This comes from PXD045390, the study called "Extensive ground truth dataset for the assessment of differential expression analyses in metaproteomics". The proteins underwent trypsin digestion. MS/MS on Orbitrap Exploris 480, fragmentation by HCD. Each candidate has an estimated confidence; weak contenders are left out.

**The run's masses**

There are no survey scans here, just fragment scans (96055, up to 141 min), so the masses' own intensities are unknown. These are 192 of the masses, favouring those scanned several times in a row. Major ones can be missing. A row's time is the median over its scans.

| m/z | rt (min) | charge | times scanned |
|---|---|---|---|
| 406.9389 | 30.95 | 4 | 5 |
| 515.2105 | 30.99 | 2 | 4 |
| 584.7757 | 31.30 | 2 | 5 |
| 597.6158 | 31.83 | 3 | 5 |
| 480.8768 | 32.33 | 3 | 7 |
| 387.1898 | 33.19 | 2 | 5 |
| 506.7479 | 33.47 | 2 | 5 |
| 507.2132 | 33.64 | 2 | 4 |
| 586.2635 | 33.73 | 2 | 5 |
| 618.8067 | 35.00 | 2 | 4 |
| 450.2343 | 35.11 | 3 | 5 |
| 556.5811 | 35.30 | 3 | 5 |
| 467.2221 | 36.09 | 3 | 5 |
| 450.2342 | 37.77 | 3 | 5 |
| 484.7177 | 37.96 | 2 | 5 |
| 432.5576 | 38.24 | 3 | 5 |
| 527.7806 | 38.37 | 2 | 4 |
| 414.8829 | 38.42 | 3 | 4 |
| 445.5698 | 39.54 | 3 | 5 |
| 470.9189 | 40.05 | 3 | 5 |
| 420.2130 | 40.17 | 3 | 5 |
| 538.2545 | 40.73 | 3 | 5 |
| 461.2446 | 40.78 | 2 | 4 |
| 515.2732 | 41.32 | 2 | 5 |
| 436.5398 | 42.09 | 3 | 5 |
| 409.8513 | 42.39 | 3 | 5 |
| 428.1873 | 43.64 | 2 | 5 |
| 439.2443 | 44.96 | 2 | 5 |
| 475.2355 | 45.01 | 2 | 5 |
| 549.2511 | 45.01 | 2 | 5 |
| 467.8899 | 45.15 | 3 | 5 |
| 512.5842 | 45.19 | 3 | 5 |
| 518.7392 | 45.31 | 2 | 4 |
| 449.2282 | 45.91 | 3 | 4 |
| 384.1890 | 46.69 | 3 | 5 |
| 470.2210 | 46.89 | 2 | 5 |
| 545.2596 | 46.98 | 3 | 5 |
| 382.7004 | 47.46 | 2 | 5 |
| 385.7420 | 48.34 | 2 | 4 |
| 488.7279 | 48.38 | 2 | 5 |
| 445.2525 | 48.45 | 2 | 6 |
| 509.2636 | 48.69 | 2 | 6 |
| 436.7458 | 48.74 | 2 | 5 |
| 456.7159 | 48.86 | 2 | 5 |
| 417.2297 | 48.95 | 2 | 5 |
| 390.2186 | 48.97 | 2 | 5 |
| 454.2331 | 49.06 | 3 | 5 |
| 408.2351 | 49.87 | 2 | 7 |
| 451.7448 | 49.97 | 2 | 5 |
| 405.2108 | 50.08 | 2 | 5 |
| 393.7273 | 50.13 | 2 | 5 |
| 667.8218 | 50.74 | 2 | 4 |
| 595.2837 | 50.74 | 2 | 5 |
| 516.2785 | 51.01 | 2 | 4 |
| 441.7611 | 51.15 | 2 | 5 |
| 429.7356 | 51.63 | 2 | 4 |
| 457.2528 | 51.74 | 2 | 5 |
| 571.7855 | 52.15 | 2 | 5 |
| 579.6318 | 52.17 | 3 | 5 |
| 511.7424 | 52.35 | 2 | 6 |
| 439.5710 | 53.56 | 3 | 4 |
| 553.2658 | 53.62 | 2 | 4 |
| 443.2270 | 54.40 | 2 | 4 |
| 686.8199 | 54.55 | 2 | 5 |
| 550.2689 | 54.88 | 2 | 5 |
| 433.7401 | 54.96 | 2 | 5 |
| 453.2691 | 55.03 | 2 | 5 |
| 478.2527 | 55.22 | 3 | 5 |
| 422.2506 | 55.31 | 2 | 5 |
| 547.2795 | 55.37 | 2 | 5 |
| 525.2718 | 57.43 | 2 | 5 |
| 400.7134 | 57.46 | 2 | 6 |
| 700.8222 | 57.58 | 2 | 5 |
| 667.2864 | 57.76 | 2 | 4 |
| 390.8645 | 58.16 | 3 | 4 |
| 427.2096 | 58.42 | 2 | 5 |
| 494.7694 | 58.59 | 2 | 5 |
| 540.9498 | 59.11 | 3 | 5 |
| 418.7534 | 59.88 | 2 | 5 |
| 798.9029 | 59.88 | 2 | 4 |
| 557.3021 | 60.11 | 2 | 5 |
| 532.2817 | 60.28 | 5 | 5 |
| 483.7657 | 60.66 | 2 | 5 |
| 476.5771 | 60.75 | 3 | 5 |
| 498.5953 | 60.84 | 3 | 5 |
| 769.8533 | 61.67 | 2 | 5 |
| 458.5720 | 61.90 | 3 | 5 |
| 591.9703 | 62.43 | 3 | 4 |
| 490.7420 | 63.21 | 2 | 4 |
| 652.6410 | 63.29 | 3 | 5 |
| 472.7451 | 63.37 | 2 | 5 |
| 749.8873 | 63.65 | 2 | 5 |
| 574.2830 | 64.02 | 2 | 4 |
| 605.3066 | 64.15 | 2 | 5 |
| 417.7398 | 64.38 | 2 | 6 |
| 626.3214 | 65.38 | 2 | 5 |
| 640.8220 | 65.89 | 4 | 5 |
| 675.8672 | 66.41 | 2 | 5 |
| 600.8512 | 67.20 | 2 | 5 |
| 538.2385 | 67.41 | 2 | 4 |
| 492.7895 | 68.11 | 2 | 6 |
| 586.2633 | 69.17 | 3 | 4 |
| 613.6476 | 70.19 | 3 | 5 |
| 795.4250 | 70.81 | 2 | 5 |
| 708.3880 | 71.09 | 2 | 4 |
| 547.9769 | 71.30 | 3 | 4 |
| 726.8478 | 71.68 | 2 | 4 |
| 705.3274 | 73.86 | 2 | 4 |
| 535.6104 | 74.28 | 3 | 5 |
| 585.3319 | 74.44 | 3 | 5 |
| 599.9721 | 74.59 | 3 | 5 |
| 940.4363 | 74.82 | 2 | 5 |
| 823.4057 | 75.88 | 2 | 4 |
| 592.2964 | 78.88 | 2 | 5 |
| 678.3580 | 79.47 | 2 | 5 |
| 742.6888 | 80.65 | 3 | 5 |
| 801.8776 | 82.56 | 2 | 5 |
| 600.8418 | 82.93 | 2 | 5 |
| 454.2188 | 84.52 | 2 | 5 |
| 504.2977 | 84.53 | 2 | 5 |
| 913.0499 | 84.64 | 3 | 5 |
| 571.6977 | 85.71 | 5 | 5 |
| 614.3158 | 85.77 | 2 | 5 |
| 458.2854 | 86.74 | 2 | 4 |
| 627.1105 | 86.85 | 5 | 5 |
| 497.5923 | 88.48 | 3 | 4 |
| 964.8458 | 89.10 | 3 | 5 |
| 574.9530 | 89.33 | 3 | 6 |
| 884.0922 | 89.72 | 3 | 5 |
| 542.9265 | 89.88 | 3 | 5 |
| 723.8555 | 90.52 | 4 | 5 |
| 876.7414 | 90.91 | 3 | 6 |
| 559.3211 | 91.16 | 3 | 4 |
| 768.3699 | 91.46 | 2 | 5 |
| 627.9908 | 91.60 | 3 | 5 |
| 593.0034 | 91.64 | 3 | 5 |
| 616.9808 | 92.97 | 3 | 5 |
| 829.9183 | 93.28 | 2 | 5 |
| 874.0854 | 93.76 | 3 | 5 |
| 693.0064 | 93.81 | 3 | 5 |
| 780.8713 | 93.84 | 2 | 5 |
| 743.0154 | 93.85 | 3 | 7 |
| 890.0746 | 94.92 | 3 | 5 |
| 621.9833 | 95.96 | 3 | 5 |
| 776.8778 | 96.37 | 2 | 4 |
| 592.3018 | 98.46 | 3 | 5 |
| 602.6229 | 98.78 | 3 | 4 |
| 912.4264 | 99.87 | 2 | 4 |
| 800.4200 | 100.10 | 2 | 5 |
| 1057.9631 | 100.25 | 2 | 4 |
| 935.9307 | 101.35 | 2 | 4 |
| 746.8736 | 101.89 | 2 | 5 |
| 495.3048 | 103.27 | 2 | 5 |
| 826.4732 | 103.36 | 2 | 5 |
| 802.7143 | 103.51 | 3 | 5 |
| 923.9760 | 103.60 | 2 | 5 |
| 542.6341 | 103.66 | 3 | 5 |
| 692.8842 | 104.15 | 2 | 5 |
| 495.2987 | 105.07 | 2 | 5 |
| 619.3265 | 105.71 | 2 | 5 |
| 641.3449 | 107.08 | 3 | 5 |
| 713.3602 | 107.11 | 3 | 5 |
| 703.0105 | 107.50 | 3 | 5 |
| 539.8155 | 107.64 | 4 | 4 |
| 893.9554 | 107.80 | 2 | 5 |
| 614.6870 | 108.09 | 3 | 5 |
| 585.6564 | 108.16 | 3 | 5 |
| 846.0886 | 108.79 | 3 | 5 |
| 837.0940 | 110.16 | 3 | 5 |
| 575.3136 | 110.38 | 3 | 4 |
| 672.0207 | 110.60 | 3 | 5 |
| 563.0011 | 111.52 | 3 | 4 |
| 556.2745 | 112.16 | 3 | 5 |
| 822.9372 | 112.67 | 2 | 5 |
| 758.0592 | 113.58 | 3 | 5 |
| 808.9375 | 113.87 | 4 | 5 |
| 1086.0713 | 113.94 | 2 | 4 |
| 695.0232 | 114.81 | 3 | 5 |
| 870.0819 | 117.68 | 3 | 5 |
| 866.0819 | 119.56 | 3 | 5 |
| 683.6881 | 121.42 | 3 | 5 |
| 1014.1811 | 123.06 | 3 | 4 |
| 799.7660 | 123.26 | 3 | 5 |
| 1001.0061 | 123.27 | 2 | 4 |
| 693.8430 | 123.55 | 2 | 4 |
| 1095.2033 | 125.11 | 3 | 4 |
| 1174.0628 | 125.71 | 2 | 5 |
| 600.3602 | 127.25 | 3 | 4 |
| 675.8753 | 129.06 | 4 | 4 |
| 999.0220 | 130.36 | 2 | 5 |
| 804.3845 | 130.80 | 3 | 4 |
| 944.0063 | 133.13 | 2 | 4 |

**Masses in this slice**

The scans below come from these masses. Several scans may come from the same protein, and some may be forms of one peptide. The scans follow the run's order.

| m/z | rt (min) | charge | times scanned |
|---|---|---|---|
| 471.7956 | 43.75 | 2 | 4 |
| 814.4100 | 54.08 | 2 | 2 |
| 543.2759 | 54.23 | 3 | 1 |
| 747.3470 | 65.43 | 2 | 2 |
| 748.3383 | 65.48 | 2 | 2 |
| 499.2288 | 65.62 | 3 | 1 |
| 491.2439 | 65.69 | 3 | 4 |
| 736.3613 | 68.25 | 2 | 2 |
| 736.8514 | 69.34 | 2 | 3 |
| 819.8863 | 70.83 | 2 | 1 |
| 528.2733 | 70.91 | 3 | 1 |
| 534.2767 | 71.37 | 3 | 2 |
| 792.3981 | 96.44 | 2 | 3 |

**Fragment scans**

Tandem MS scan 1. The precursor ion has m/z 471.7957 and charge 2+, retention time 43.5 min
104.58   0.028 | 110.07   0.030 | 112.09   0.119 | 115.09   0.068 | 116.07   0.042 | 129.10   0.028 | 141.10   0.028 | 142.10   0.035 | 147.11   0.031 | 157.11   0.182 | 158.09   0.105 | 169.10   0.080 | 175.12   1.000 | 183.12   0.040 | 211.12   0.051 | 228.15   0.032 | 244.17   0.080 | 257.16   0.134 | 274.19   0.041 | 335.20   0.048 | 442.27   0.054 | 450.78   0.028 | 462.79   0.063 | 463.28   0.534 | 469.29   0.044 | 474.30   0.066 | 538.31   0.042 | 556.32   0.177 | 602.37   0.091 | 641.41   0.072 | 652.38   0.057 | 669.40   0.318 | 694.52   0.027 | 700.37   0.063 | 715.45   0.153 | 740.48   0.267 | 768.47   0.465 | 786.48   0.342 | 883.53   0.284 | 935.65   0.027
Explained peaks:
175.12 → y1
274.19 → y2
474.30 → y4
602.37 → y5
715.45 → y6
786.48 → y7
228.15 → b2
469.29 → b4
556.32 → b5
669.40 → b6
335.20 → b6 2+
768.47 → b7
157.11 → y1-H2O
158.09 → y1-NH3
257.16 → y2-NH3
211.12 → b2-NH3
538.31 → b5-H2O
652.38 → b6-NH3
641.41 → a6
740.48 → a7
462.79 → p-H2O 2+
463.28 → p-NH3 2+
442.27 → internal LQSL
112.09 → imm R-NH3
Putative IDs:
1) RALQSLVR, probability 99%
Source protein: Chaperonin GroEL 1 (groEL1, Q1MKX4, Rhizobium johnstonii) (or a close relative)

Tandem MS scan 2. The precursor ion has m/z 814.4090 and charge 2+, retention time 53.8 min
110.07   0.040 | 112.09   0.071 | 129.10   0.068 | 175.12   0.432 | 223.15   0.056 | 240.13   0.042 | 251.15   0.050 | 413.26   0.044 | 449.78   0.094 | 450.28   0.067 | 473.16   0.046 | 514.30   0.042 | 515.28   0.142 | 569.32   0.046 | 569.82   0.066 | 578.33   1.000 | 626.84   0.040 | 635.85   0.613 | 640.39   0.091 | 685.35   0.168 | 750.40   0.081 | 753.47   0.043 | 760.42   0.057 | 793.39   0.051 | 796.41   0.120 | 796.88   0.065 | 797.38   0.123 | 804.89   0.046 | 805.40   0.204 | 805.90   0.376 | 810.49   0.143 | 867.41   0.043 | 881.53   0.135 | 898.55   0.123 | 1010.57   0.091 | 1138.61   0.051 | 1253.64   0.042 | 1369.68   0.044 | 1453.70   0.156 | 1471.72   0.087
Explained peaks:
175.12 → y1
898.55 → y8
449.78 → y8 2+
514.30 → y9 2+
578.33 → y10 2+
635.85 → y11 2+
473.16 → b5
1453.70 → b14
413.26 → y3-NH3
640.39 → y5-NH3
753.47 → y6-NH3
810.49 → y7-NH3
881.53 → y8-NH3
1010.57 → y9-NH3
569.32 → y10-H2O 2+
569.82 → y10-NH3 2+
1253.64 → y11-NH3
626.84 → y11-H2O 2+
805.40 → p-H2O 2+
805.90 → p-NH3 2+
112.09 → imm R-NH3
Putative IDs:
1) GANDDQEAGINIVRR, probability 90%
Source protein: Chaperonin GroEL 1 (groEL1, Q1MKX4, Rhizobium johnstonii) (or a close relative)

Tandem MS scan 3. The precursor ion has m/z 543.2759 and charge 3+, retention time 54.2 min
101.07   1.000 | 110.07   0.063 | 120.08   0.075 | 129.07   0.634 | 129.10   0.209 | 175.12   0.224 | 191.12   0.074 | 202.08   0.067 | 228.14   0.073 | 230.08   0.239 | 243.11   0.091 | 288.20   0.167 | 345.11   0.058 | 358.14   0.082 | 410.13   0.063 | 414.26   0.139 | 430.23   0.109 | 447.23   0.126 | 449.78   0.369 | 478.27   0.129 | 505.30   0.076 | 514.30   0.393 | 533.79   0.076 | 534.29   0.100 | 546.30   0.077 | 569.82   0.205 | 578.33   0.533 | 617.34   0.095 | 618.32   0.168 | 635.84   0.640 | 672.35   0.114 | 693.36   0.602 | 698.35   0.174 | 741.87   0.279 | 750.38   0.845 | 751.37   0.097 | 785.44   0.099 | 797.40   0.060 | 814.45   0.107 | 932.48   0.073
The same neutral mass as scan 2, in a different charge state and at about the same time. The peaks in common include that scan's y1, y8 2+, y9 2+, y10 2+ and y11 2+.
Explained peaks:
175.12 → y1
414.26 → y7 2+
449.78 → y8 2+
514.30 → y9 2+
578.33 → y10 2+
635.84 → y11 2+
693.36 → y12 2+
750.38 → y13 2+
129.07 → b2
243.11 → b3
358.14 → b4
505.30 → y9-H2O 2+
569.82 → y10-NH3 2+
741.87 → y13-NH3 2+
101.07 → a2
202.08 → internal ND-CO
228.14 → internal IN
230.08 → internal ND
345.11 → internal NDD
Putative IDs:
1) GANDDQEAGINIVRR, probability 99%
Source protein: Chaperonin GroEL 1 (groEL1, Q1MKX4, Rhizobium johnstonii) (or a close relative)

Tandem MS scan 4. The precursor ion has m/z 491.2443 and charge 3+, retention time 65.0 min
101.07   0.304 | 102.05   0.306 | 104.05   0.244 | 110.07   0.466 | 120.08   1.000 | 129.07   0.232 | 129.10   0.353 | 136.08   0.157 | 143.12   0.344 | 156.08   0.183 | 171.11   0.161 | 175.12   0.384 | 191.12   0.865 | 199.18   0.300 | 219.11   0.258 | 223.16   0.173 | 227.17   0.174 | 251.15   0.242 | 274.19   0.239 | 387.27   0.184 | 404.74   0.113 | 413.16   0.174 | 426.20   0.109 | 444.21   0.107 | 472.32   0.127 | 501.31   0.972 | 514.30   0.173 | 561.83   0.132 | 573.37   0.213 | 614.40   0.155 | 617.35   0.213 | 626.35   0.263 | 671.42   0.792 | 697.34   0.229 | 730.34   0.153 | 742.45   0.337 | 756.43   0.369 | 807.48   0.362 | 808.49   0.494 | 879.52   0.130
Explained peaks:
175.12 → y1
274.19 → y2
387.27 → y3
501.31 → y4
614.40 → y5
671.42 → y6
742.45 → y7
129.07 → b2
101.07 → a2
102.05 → imm E
Putative IDs:
1) GANDDQEAGINIVR, probability 99%
Source protein: Chaperonin GroEL 1 (groEL1, Q1MKX4, Rhizobium johnstonii) (or a close relative)

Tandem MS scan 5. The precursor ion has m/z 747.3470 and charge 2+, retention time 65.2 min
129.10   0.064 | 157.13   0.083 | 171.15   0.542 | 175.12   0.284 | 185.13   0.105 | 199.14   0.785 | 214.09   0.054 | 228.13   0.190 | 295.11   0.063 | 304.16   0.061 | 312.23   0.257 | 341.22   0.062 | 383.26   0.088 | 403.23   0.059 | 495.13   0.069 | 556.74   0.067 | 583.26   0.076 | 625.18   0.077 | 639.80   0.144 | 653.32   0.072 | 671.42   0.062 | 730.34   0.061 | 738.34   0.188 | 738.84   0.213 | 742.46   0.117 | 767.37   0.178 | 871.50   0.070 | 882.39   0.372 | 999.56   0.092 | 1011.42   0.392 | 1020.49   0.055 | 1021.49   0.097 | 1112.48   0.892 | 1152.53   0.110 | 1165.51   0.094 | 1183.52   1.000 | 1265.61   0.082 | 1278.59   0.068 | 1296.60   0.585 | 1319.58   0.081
Explained peaks:
175.12 → y1
671.42 → y6
742.46 → y7
871.50 → y8
999.56 → y9
1319.58 → b13
738.34 → p-H2O 2+
738.84 → p-NH3 2+
Putative IDs:
1) GANDDQEAGINIVR and a sodium ion in place of a proton (+21.982 Da), position not fixed by the fragments, probability 40%
Source protein: Chaperonin GroEL 1 (groEL1, Q1MKX4, Rhizobium johnstonii) (or a close relative), if the peptide is right

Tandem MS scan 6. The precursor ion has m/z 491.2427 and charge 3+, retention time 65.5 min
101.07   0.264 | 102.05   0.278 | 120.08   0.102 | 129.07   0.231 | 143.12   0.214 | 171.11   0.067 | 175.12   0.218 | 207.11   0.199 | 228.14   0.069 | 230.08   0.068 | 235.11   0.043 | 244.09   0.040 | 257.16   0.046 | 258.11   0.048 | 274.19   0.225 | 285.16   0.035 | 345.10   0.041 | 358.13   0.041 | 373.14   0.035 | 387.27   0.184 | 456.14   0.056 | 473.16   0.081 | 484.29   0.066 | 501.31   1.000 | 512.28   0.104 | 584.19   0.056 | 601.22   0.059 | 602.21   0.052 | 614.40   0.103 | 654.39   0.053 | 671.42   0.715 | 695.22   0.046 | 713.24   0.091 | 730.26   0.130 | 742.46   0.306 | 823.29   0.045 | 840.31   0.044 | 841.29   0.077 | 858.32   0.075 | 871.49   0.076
The same precursor as scan 4 and at about the same time. Recurring here: that scan's b2, y1, y2, y3, y4, y5, y6 and y7.
Explained peaks:
175.12 → y1
274.19 → y2
387.27 → y3
501.31 → y4
614.40 → y5
671.42 → y6
742.46 → y7
871.49 → y8
129.07 → b2
358.13 → b4
473.16 → b5
601.22 → b6
730.26 → b7
858.32 → b9
257.16 → y2-NH3
484.29 → y4-NH3
654.39 → y6-NH3
456.14 → b5-NH3
584.19 → b6-NH3
713.24 → b7-NH3
840.31 → b9-H2O
841.29 → b9-NH3
101.07 → a2
143.12 → internal GI-CO
171.11 → internal GI
228.14 → internal IN
230.08 → internal ND
244.09 → internal DQ
258.11 → internal QE
285.16 → internal GIN
345.10 → internal NDD
373.14 → internal DQE
102.05 → imm E
Putative IDs:
1) GANDDQEAGINIVR, probability 99%
Source protein: Chaperonin GroEL 1 (groEL1, Q1MKX4, Rhizobium johnstonii) (or a close relative)

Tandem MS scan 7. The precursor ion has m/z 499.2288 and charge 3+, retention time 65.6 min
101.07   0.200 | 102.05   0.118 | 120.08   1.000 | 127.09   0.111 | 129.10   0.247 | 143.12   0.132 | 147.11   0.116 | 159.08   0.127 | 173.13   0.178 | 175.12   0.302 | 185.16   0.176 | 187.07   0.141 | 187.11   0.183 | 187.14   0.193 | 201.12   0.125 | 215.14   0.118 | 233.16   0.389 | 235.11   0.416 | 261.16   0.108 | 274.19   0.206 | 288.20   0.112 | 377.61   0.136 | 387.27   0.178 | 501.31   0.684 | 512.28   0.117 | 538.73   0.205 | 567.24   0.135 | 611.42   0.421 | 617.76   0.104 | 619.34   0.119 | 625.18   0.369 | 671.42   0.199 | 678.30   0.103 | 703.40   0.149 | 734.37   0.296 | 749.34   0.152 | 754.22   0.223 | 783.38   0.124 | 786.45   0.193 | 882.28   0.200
Relative to scan 4, this peptide measures about 23.95 Da heavier. Shared peaks include that scan's y1, y2, y3, y4 and y6.
Explained peaks:
175.12 → y1
274.19 → y2
387.27 → y3
501.31 → y4
671.42 → y6
625.18 → b6
754.22 → b7
882.28 → b9
101.07 → a2
102.05 → imm E
Putative IDs:
1) GANDDQEAGINIVR + an aluminium ion in place of three protons (+23.958 Da) (site open), probability 90%
Source protein: Chaperonin GroEL 1 (groEL1, Q1MKX4, Rhizobium johnstonii) (or a close relative)

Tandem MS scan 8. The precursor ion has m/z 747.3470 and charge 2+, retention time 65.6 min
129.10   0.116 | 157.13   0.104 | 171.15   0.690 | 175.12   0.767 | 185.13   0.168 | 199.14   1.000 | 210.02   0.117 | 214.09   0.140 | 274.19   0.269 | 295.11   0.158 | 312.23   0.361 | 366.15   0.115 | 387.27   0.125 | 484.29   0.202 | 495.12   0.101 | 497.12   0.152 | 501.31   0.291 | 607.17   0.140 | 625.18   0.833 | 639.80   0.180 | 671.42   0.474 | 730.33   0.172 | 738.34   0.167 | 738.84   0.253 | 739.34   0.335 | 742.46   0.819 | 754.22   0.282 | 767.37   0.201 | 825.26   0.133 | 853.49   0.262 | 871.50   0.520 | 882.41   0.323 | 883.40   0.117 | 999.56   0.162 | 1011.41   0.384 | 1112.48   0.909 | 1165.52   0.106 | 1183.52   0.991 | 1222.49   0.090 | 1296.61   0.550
Against scan 4, the neutral mass is about 21.97 Da heavier. Recurring here: scan 4's y1, y2, y3, y4, y6 and y7.
Explained peaks:
175.12 → y1
274.19 → y2
387.27 → y3
501.31 → y4
671.42 → y6
742.46 → y7
871.50 → y8
999.56 → y9
484.29 → y4-NH3
853.49 → y8-H2O
738.34 → p-H2O 2+
738.84 → p-NH3 2+
739.34 → p-NH3 2+ isotope
Putative IDs:
1) GANDDQEAGINIVR with a sodium ion in place of a proton (+21.982 Da); the site is not settled, probability 90%
Source protein: Chaperonin GroEL 1 (groEL1, Q1MKX4, Rhizobium johnstonii) (or a close relative)

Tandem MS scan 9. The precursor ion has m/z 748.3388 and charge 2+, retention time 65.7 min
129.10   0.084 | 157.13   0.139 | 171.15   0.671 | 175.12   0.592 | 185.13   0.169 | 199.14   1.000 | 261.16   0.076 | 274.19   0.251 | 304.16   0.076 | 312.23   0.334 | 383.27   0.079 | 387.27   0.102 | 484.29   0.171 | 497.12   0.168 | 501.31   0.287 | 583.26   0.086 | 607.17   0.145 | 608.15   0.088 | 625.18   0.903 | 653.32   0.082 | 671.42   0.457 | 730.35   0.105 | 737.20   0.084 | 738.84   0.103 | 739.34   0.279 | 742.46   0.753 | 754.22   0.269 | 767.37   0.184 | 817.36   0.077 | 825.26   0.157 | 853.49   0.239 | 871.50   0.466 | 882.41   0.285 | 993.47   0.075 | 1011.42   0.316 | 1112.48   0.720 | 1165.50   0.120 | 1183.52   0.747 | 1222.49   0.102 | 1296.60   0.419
The same neutral mass as scan 7, in a different charge state and at about the same time. The peaks in common include that scan's b6, b7, y1, y2, y3, y4 and y6.
Explained peaks:
175.12 → y1
274.19 → y2
387.27 → y3
501.31 → y4
671.42 → y6
742.46 → y7
871.50 → y8
497.12 → b5
625.18 → b6
754.22 → b7
825.26 → b8
1222.49 → b12
484.29 → y4-NH3
853.49 → y8-H2O
607.17 → b6-H2O
608.15 → b6-NH3
737.20 → b7-NH3
739.34 → p-H2O 2+
Putative IDs:
1) GANDDQEAGINIVR + an aluminium ion in place of three protons (+23.958 Da) (site open), probability 90%
Source protein: Chaperonin GroEL 1 (groEL1, Q1MKX4, Rhizobium johnstonii) (or a close relative)

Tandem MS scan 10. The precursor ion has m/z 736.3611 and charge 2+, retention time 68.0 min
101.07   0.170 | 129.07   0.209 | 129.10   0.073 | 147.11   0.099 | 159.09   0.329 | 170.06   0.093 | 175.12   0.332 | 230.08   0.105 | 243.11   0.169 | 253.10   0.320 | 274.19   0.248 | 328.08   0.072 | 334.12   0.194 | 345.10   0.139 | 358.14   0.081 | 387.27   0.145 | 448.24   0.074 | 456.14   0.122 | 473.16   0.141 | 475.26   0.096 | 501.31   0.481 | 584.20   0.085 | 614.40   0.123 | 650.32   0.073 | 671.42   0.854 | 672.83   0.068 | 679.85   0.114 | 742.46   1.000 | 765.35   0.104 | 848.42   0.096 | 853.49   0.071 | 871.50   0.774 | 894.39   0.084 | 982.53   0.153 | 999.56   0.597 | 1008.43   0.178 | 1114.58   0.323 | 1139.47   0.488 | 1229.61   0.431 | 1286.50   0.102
The same neutral mass as scan 6, at another charge, but 3 min later. The peaks in common include scan 6's y1, y2, y3, y4, y5, y6, y7 and y8.
Explained peaks:
175.12 → y1
274.19 → y2
387.27 → y3
501.31 → y4
614.40 → y5
671.42 → y6
742.46 → y7
871.50 → y8
999.56 → y9
1114.58 → y10
1229.61 → y11
129.07 → b2
243.11 → b3
358.14 → b4
473.16 → b5
853.49 → y8-H2O
982.53 → y9-NH3
456.14 → b5-NH3
584.20 → b6-NH3
101.07 → a2
230.08 → internal ND
345.10 → internal NDD
Putative IDs:
1) GANDDQEAGINIVR, probability 99%
Source protein: Chaperonin GroEL 1 (groEL1, Q1MKX4, Rhizobium johnstonii) (or a close relative)
Probable co-eluting peptide: WM(ox)MNEDAMATEK/2 at m/z 736.80, with y1 147.11, b2 334.12, y4 448.24, y6 650.32, y7 765.35, y8 894.39, y9 1008.43, y10 1139.47, y11 1286.50

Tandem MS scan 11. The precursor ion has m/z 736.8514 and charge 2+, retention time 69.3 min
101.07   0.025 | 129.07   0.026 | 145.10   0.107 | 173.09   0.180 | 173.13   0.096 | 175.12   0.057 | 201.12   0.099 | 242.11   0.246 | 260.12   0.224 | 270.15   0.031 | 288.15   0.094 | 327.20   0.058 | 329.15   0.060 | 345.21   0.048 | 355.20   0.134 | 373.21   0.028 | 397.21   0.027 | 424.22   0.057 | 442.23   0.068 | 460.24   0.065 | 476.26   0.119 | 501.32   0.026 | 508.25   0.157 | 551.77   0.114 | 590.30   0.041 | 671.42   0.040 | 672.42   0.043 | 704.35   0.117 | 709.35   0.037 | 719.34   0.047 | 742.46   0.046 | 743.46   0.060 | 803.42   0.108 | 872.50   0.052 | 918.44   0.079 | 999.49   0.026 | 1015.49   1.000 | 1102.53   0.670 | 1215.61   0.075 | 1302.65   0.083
Compared with scan 4, the neutral mass is about 0.98 Da heavier. Recurring here: that scan's b2, y1, y4, y6 and y7.
Explained peaks:
175.12 → y1
501.32 → y4
671.42 → y6
742.46 → y7
129.07 → b2
101.07 → a2
Putative IDs:
1) GAN(deam)DDQEAGINIVR, probability 80%
Source protein: Chaperonin GroEL 1 (groEL1, Q1MKX4, Rhizobium johnstonii) (or a close relative), if the peptide is right

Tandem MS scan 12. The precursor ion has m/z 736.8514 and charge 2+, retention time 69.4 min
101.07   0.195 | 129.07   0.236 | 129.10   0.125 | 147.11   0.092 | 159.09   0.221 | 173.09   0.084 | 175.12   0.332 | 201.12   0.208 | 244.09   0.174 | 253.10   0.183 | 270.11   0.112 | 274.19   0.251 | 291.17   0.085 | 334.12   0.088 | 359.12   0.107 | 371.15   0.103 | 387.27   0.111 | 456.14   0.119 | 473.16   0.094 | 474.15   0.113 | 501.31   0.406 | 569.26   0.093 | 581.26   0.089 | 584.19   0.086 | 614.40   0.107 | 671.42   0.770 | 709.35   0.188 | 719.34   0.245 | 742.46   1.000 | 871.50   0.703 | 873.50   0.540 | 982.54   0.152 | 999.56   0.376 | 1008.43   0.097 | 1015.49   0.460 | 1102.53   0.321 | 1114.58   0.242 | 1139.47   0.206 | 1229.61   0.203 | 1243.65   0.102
Against scan 4, the neutral mass is about 0.98 Da heavier. Recurring here: scan 4's b2, y1, y2, y3, y4, y5, y6 and y7.
Explained peaks:
175.12 → y1
274.19 → y2
387.27 → y3
501.31 → y4
614.40 → y5
671.42 → y6
742.46 → y7
871.50 → y8
999.56 → y9
1114.58 → y10
1229.61 → y11
129.07 → b2
244.09 → b3
359.12 → b4
474.15 → b5
982.54 → y9-NH3
456.14 → b5-H2O
584.19 → b6-H2O
101.07 → a2
Putative IDs:
1) GAN(deam)DDQEAGINIVR, probability 98%
Source protein: Chaperonin GroEL 1 (groEL1, Q1MKX4, Rhizobium johnstonii) (or a close relative)

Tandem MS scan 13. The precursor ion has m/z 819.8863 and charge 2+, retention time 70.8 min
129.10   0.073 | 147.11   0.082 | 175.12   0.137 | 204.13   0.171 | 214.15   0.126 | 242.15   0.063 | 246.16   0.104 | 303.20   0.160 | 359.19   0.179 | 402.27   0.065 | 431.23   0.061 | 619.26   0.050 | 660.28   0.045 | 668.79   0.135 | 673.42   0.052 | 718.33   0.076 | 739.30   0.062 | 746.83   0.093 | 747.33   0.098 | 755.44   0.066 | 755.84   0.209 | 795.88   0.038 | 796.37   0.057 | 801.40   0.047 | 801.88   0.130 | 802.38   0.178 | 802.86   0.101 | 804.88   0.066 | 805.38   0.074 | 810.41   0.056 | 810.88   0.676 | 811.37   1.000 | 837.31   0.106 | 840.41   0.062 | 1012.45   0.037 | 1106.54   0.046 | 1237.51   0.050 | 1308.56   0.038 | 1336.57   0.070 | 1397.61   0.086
Explained peaks:
147.11 → y1
204.13 → y2
303.20 → y3
402.27 → y4
673.42 → y7
840.41 → y8
1012.45 → y10
1397.61 → y14
242.15 → b2
1237.51 → b12
1336.57 → b13
129.10 → y1-H2O
1308.56 → y13-H2O
214.15 → a2
810.88 → p-H2O 2+
811.37 → p-NH3 2+
Putative IDs:
1) QIAENAGDEASIVVGK with a calcium ion in place of two protons (+37.947 Da) (unlocalised), probability 90%
Source protein: Chaperonin GroEL 1 (groEL1, Q1MKX4, Rhizobium johnstonii) (or a close relative)

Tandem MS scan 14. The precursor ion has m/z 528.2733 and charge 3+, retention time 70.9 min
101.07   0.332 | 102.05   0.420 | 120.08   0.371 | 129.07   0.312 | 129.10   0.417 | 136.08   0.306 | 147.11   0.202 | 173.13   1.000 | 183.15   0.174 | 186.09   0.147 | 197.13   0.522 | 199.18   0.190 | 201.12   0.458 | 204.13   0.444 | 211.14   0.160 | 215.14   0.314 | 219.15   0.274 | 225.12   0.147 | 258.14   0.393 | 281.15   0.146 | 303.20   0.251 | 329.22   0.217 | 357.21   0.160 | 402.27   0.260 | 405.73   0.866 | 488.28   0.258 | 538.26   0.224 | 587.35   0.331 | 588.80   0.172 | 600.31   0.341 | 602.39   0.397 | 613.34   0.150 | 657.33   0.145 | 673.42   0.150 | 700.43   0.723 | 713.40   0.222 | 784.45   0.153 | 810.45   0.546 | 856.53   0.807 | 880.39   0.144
Explained peaks:
147.11 → y1
204.13 → y2
303.20 → y3
402.27 → y4
602.39 → y6
673.42 → y7
129.10 → y1-H2O
784.45 → y8-H2O
225.12 → b2-NH3
538.26 → b5-H2O
101.07 → a1
102.05 → imm E
Putative IDs:
1) QIAENAGD(-h2o)EASIVVGK, probability 20%
2) QIAENAGDE(-h2o)ASIVVGK, probability 15%
The doubt is over which residue is modified.
Source protein: Chaperonin GroEL 1 (groEL1, Q1MKX4, Rhizobium johnstonii) (or a close relative), if the peptide is right

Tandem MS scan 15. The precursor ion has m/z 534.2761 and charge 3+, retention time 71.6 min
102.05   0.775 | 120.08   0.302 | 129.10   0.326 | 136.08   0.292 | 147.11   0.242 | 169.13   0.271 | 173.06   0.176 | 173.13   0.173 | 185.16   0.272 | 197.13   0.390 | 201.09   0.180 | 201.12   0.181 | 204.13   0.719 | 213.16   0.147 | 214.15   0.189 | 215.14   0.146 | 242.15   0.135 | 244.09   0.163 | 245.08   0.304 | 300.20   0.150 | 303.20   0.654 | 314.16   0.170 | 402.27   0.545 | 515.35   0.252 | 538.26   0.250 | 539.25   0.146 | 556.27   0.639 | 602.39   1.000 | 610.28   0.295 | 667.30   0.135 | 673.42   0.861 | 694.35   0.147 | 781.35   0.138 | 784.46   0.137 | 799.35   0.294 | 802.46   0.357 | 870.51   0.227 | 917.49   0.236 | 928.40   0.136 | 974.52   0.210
Compared with scan 13, this peptide measures about 37.95 Da lighter. Recurring here: scan 13's b2, y1, y2, y3, y4 and y7. Shifted by that mass: scan 13's y8 to 802.46, y10 to 974.52.
Explained peaks:
147.11 → y1
204.13 → y2
303.20 → y3
402.27 → y4
515.35 → y5
602.39 → y6
673.42 → y7
802.46 → y8
917.49 → y9
974.52 → y10
242.15 → b2
556.27 → b5
799.35 → b8
928.40 → b9
129.10 → y1-H2O
784.46 → y8-H2O
538.26 → b5-H2O
539.25 → b5-NH3
610.28 → b6-NH3
667.30 → b7-NH3
781.35 → b8-H2O
214.15 → a2
173.06 → internal GD
173.13 → internal SI-CO
185.16 → internal IV-CO
201.09 → internal AE
201.12 → internal SI
213.16 → internal IV
244.09 → internal EN
245.08 → internal DE
102.05 → imm E
Putative IDs:
1) QIAENAGDEASIVVGK, probability 99%
Source protein: Chaperonin GroEL 1 (groEL1, Q1MKX4, Rhizobium johnstonii) (or a close relative)

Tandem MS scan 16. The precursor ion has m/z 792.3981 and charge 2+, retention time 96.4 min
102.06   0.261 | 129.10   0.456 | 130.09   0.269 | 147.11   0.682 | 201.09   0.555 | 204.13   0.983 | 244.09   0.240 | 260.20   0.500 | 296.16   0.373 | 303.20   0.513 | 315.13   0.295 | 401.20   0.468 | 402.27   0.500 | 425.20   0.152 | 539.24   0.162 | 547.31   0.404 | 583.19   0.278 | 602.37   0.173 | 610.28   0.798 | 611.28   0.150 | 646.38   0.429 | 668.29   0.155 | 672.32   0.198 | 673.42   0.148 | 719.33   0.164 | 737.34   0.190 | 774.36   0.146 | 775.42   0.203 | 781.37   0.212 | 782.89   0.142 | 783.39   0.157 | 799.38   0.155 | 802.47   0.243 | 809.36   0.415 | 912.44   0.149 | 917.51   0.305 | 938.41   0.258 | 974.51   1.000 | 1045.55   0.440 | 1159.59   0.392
Relative to scan 15, the neutral mass is about 17.02 Da lighter. Recurring here: that scan's y1, y2, y3, y4, y7, y8 and y10. Moved by the same mass: that scan's b5 to 539.24.
Explained peaks:
147.11 → y1
204.13 → y2
303.20 → y3
402.27 → y4
673.42 → y7
802.47 → y8
974.51 → y10
1045.55 → y11
1159.59 → y12
296.16 → b3
425.20 → b4
539.24 → b5
610.28 → b6
129.10 → y1-H2O
130.09 → y1-NH3
783.39 → p-H2O 2+
201.09 → internal AE
244.09 → internal EN
315.13 → internal AEN
401.20 → internal EASI
102.06 → imm E
Putative IDs:
1) (pyro)-QIAENAGDEASIVVGK, probability 99%
Source protein: Chaperonin GroEL 1 (groEL1, Q1MKX4, Rhizobium johnstonii) (or a close relative)

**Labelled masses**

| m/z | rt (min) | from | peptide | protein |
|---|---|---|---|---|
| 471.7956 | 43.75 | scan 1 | RALQSLVR | groEL1 (or a close relative) |
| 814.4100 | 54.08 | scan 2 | GANDDQEAGINIVRR | groEL1 (or a close relative) |
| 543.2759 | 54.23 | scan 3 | GANDDQEAGINIVRR | groEL1 (or a close relative) |
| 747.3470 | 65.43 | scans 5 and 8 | GANDDQEAGINIVR, carrying a sodium ion in place of a proton (+21.982 Da) at an undetermined site | groEL1 (or a close relative) |
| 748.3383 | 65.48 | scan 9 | GANDDQEAGINIVR with an aluminium ion in place of three protons (+23.958 Da) (unlocalised) | groEL1 (or a close relative) |
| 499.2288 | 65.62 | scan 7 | GANDDQEAGINIVR + an aluminium ion in place of three protons (+23.958 Da) (site open) | groEL1 (or a close relative) |
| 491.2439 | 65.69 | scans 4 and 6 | GANDDQEAGINIVR | groEL1 (or a close relative) |
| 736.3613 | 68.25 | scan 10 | GANDDQEAGINIVR | groEL1 (or a close relative) |
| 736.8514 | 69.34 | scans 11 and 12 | GAN(deam)DDQEAGINIVR | groEL1 (or a close relative) |
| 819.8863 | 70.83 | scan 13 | QIAENAGDEASIVVGK + a calcium ion in place of two protons (+37.947 Da) (site open) | groEL1 (or a close relative) |
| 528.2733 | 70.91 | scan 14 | QIAENAGD(-h2o)EASIVVGK (only a guess) | groEL1 (or a close relative), if the peptide is right |
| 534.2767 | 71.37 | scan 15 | QIAENAGDEASIVVGK | groEL1 (or a close relative) |
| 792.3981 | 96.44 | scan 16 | (pyro)-QIAENAGDEASIVVGK | groEL1 (or a close relative) |

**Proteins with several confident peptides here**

- Scans 1, 2, 3, 4, 6, 7, 8, 9, 10, 12, 13, 15 and 16: 4 peptides of Chaperonin GroEL 1 (groEL1, Q1MKX4, Rhizobium johnstonii). These scans cover residues 430-467 of its 547 residues. Each could also come from a close relative. Scans 5, 11 and 14 may belong here too.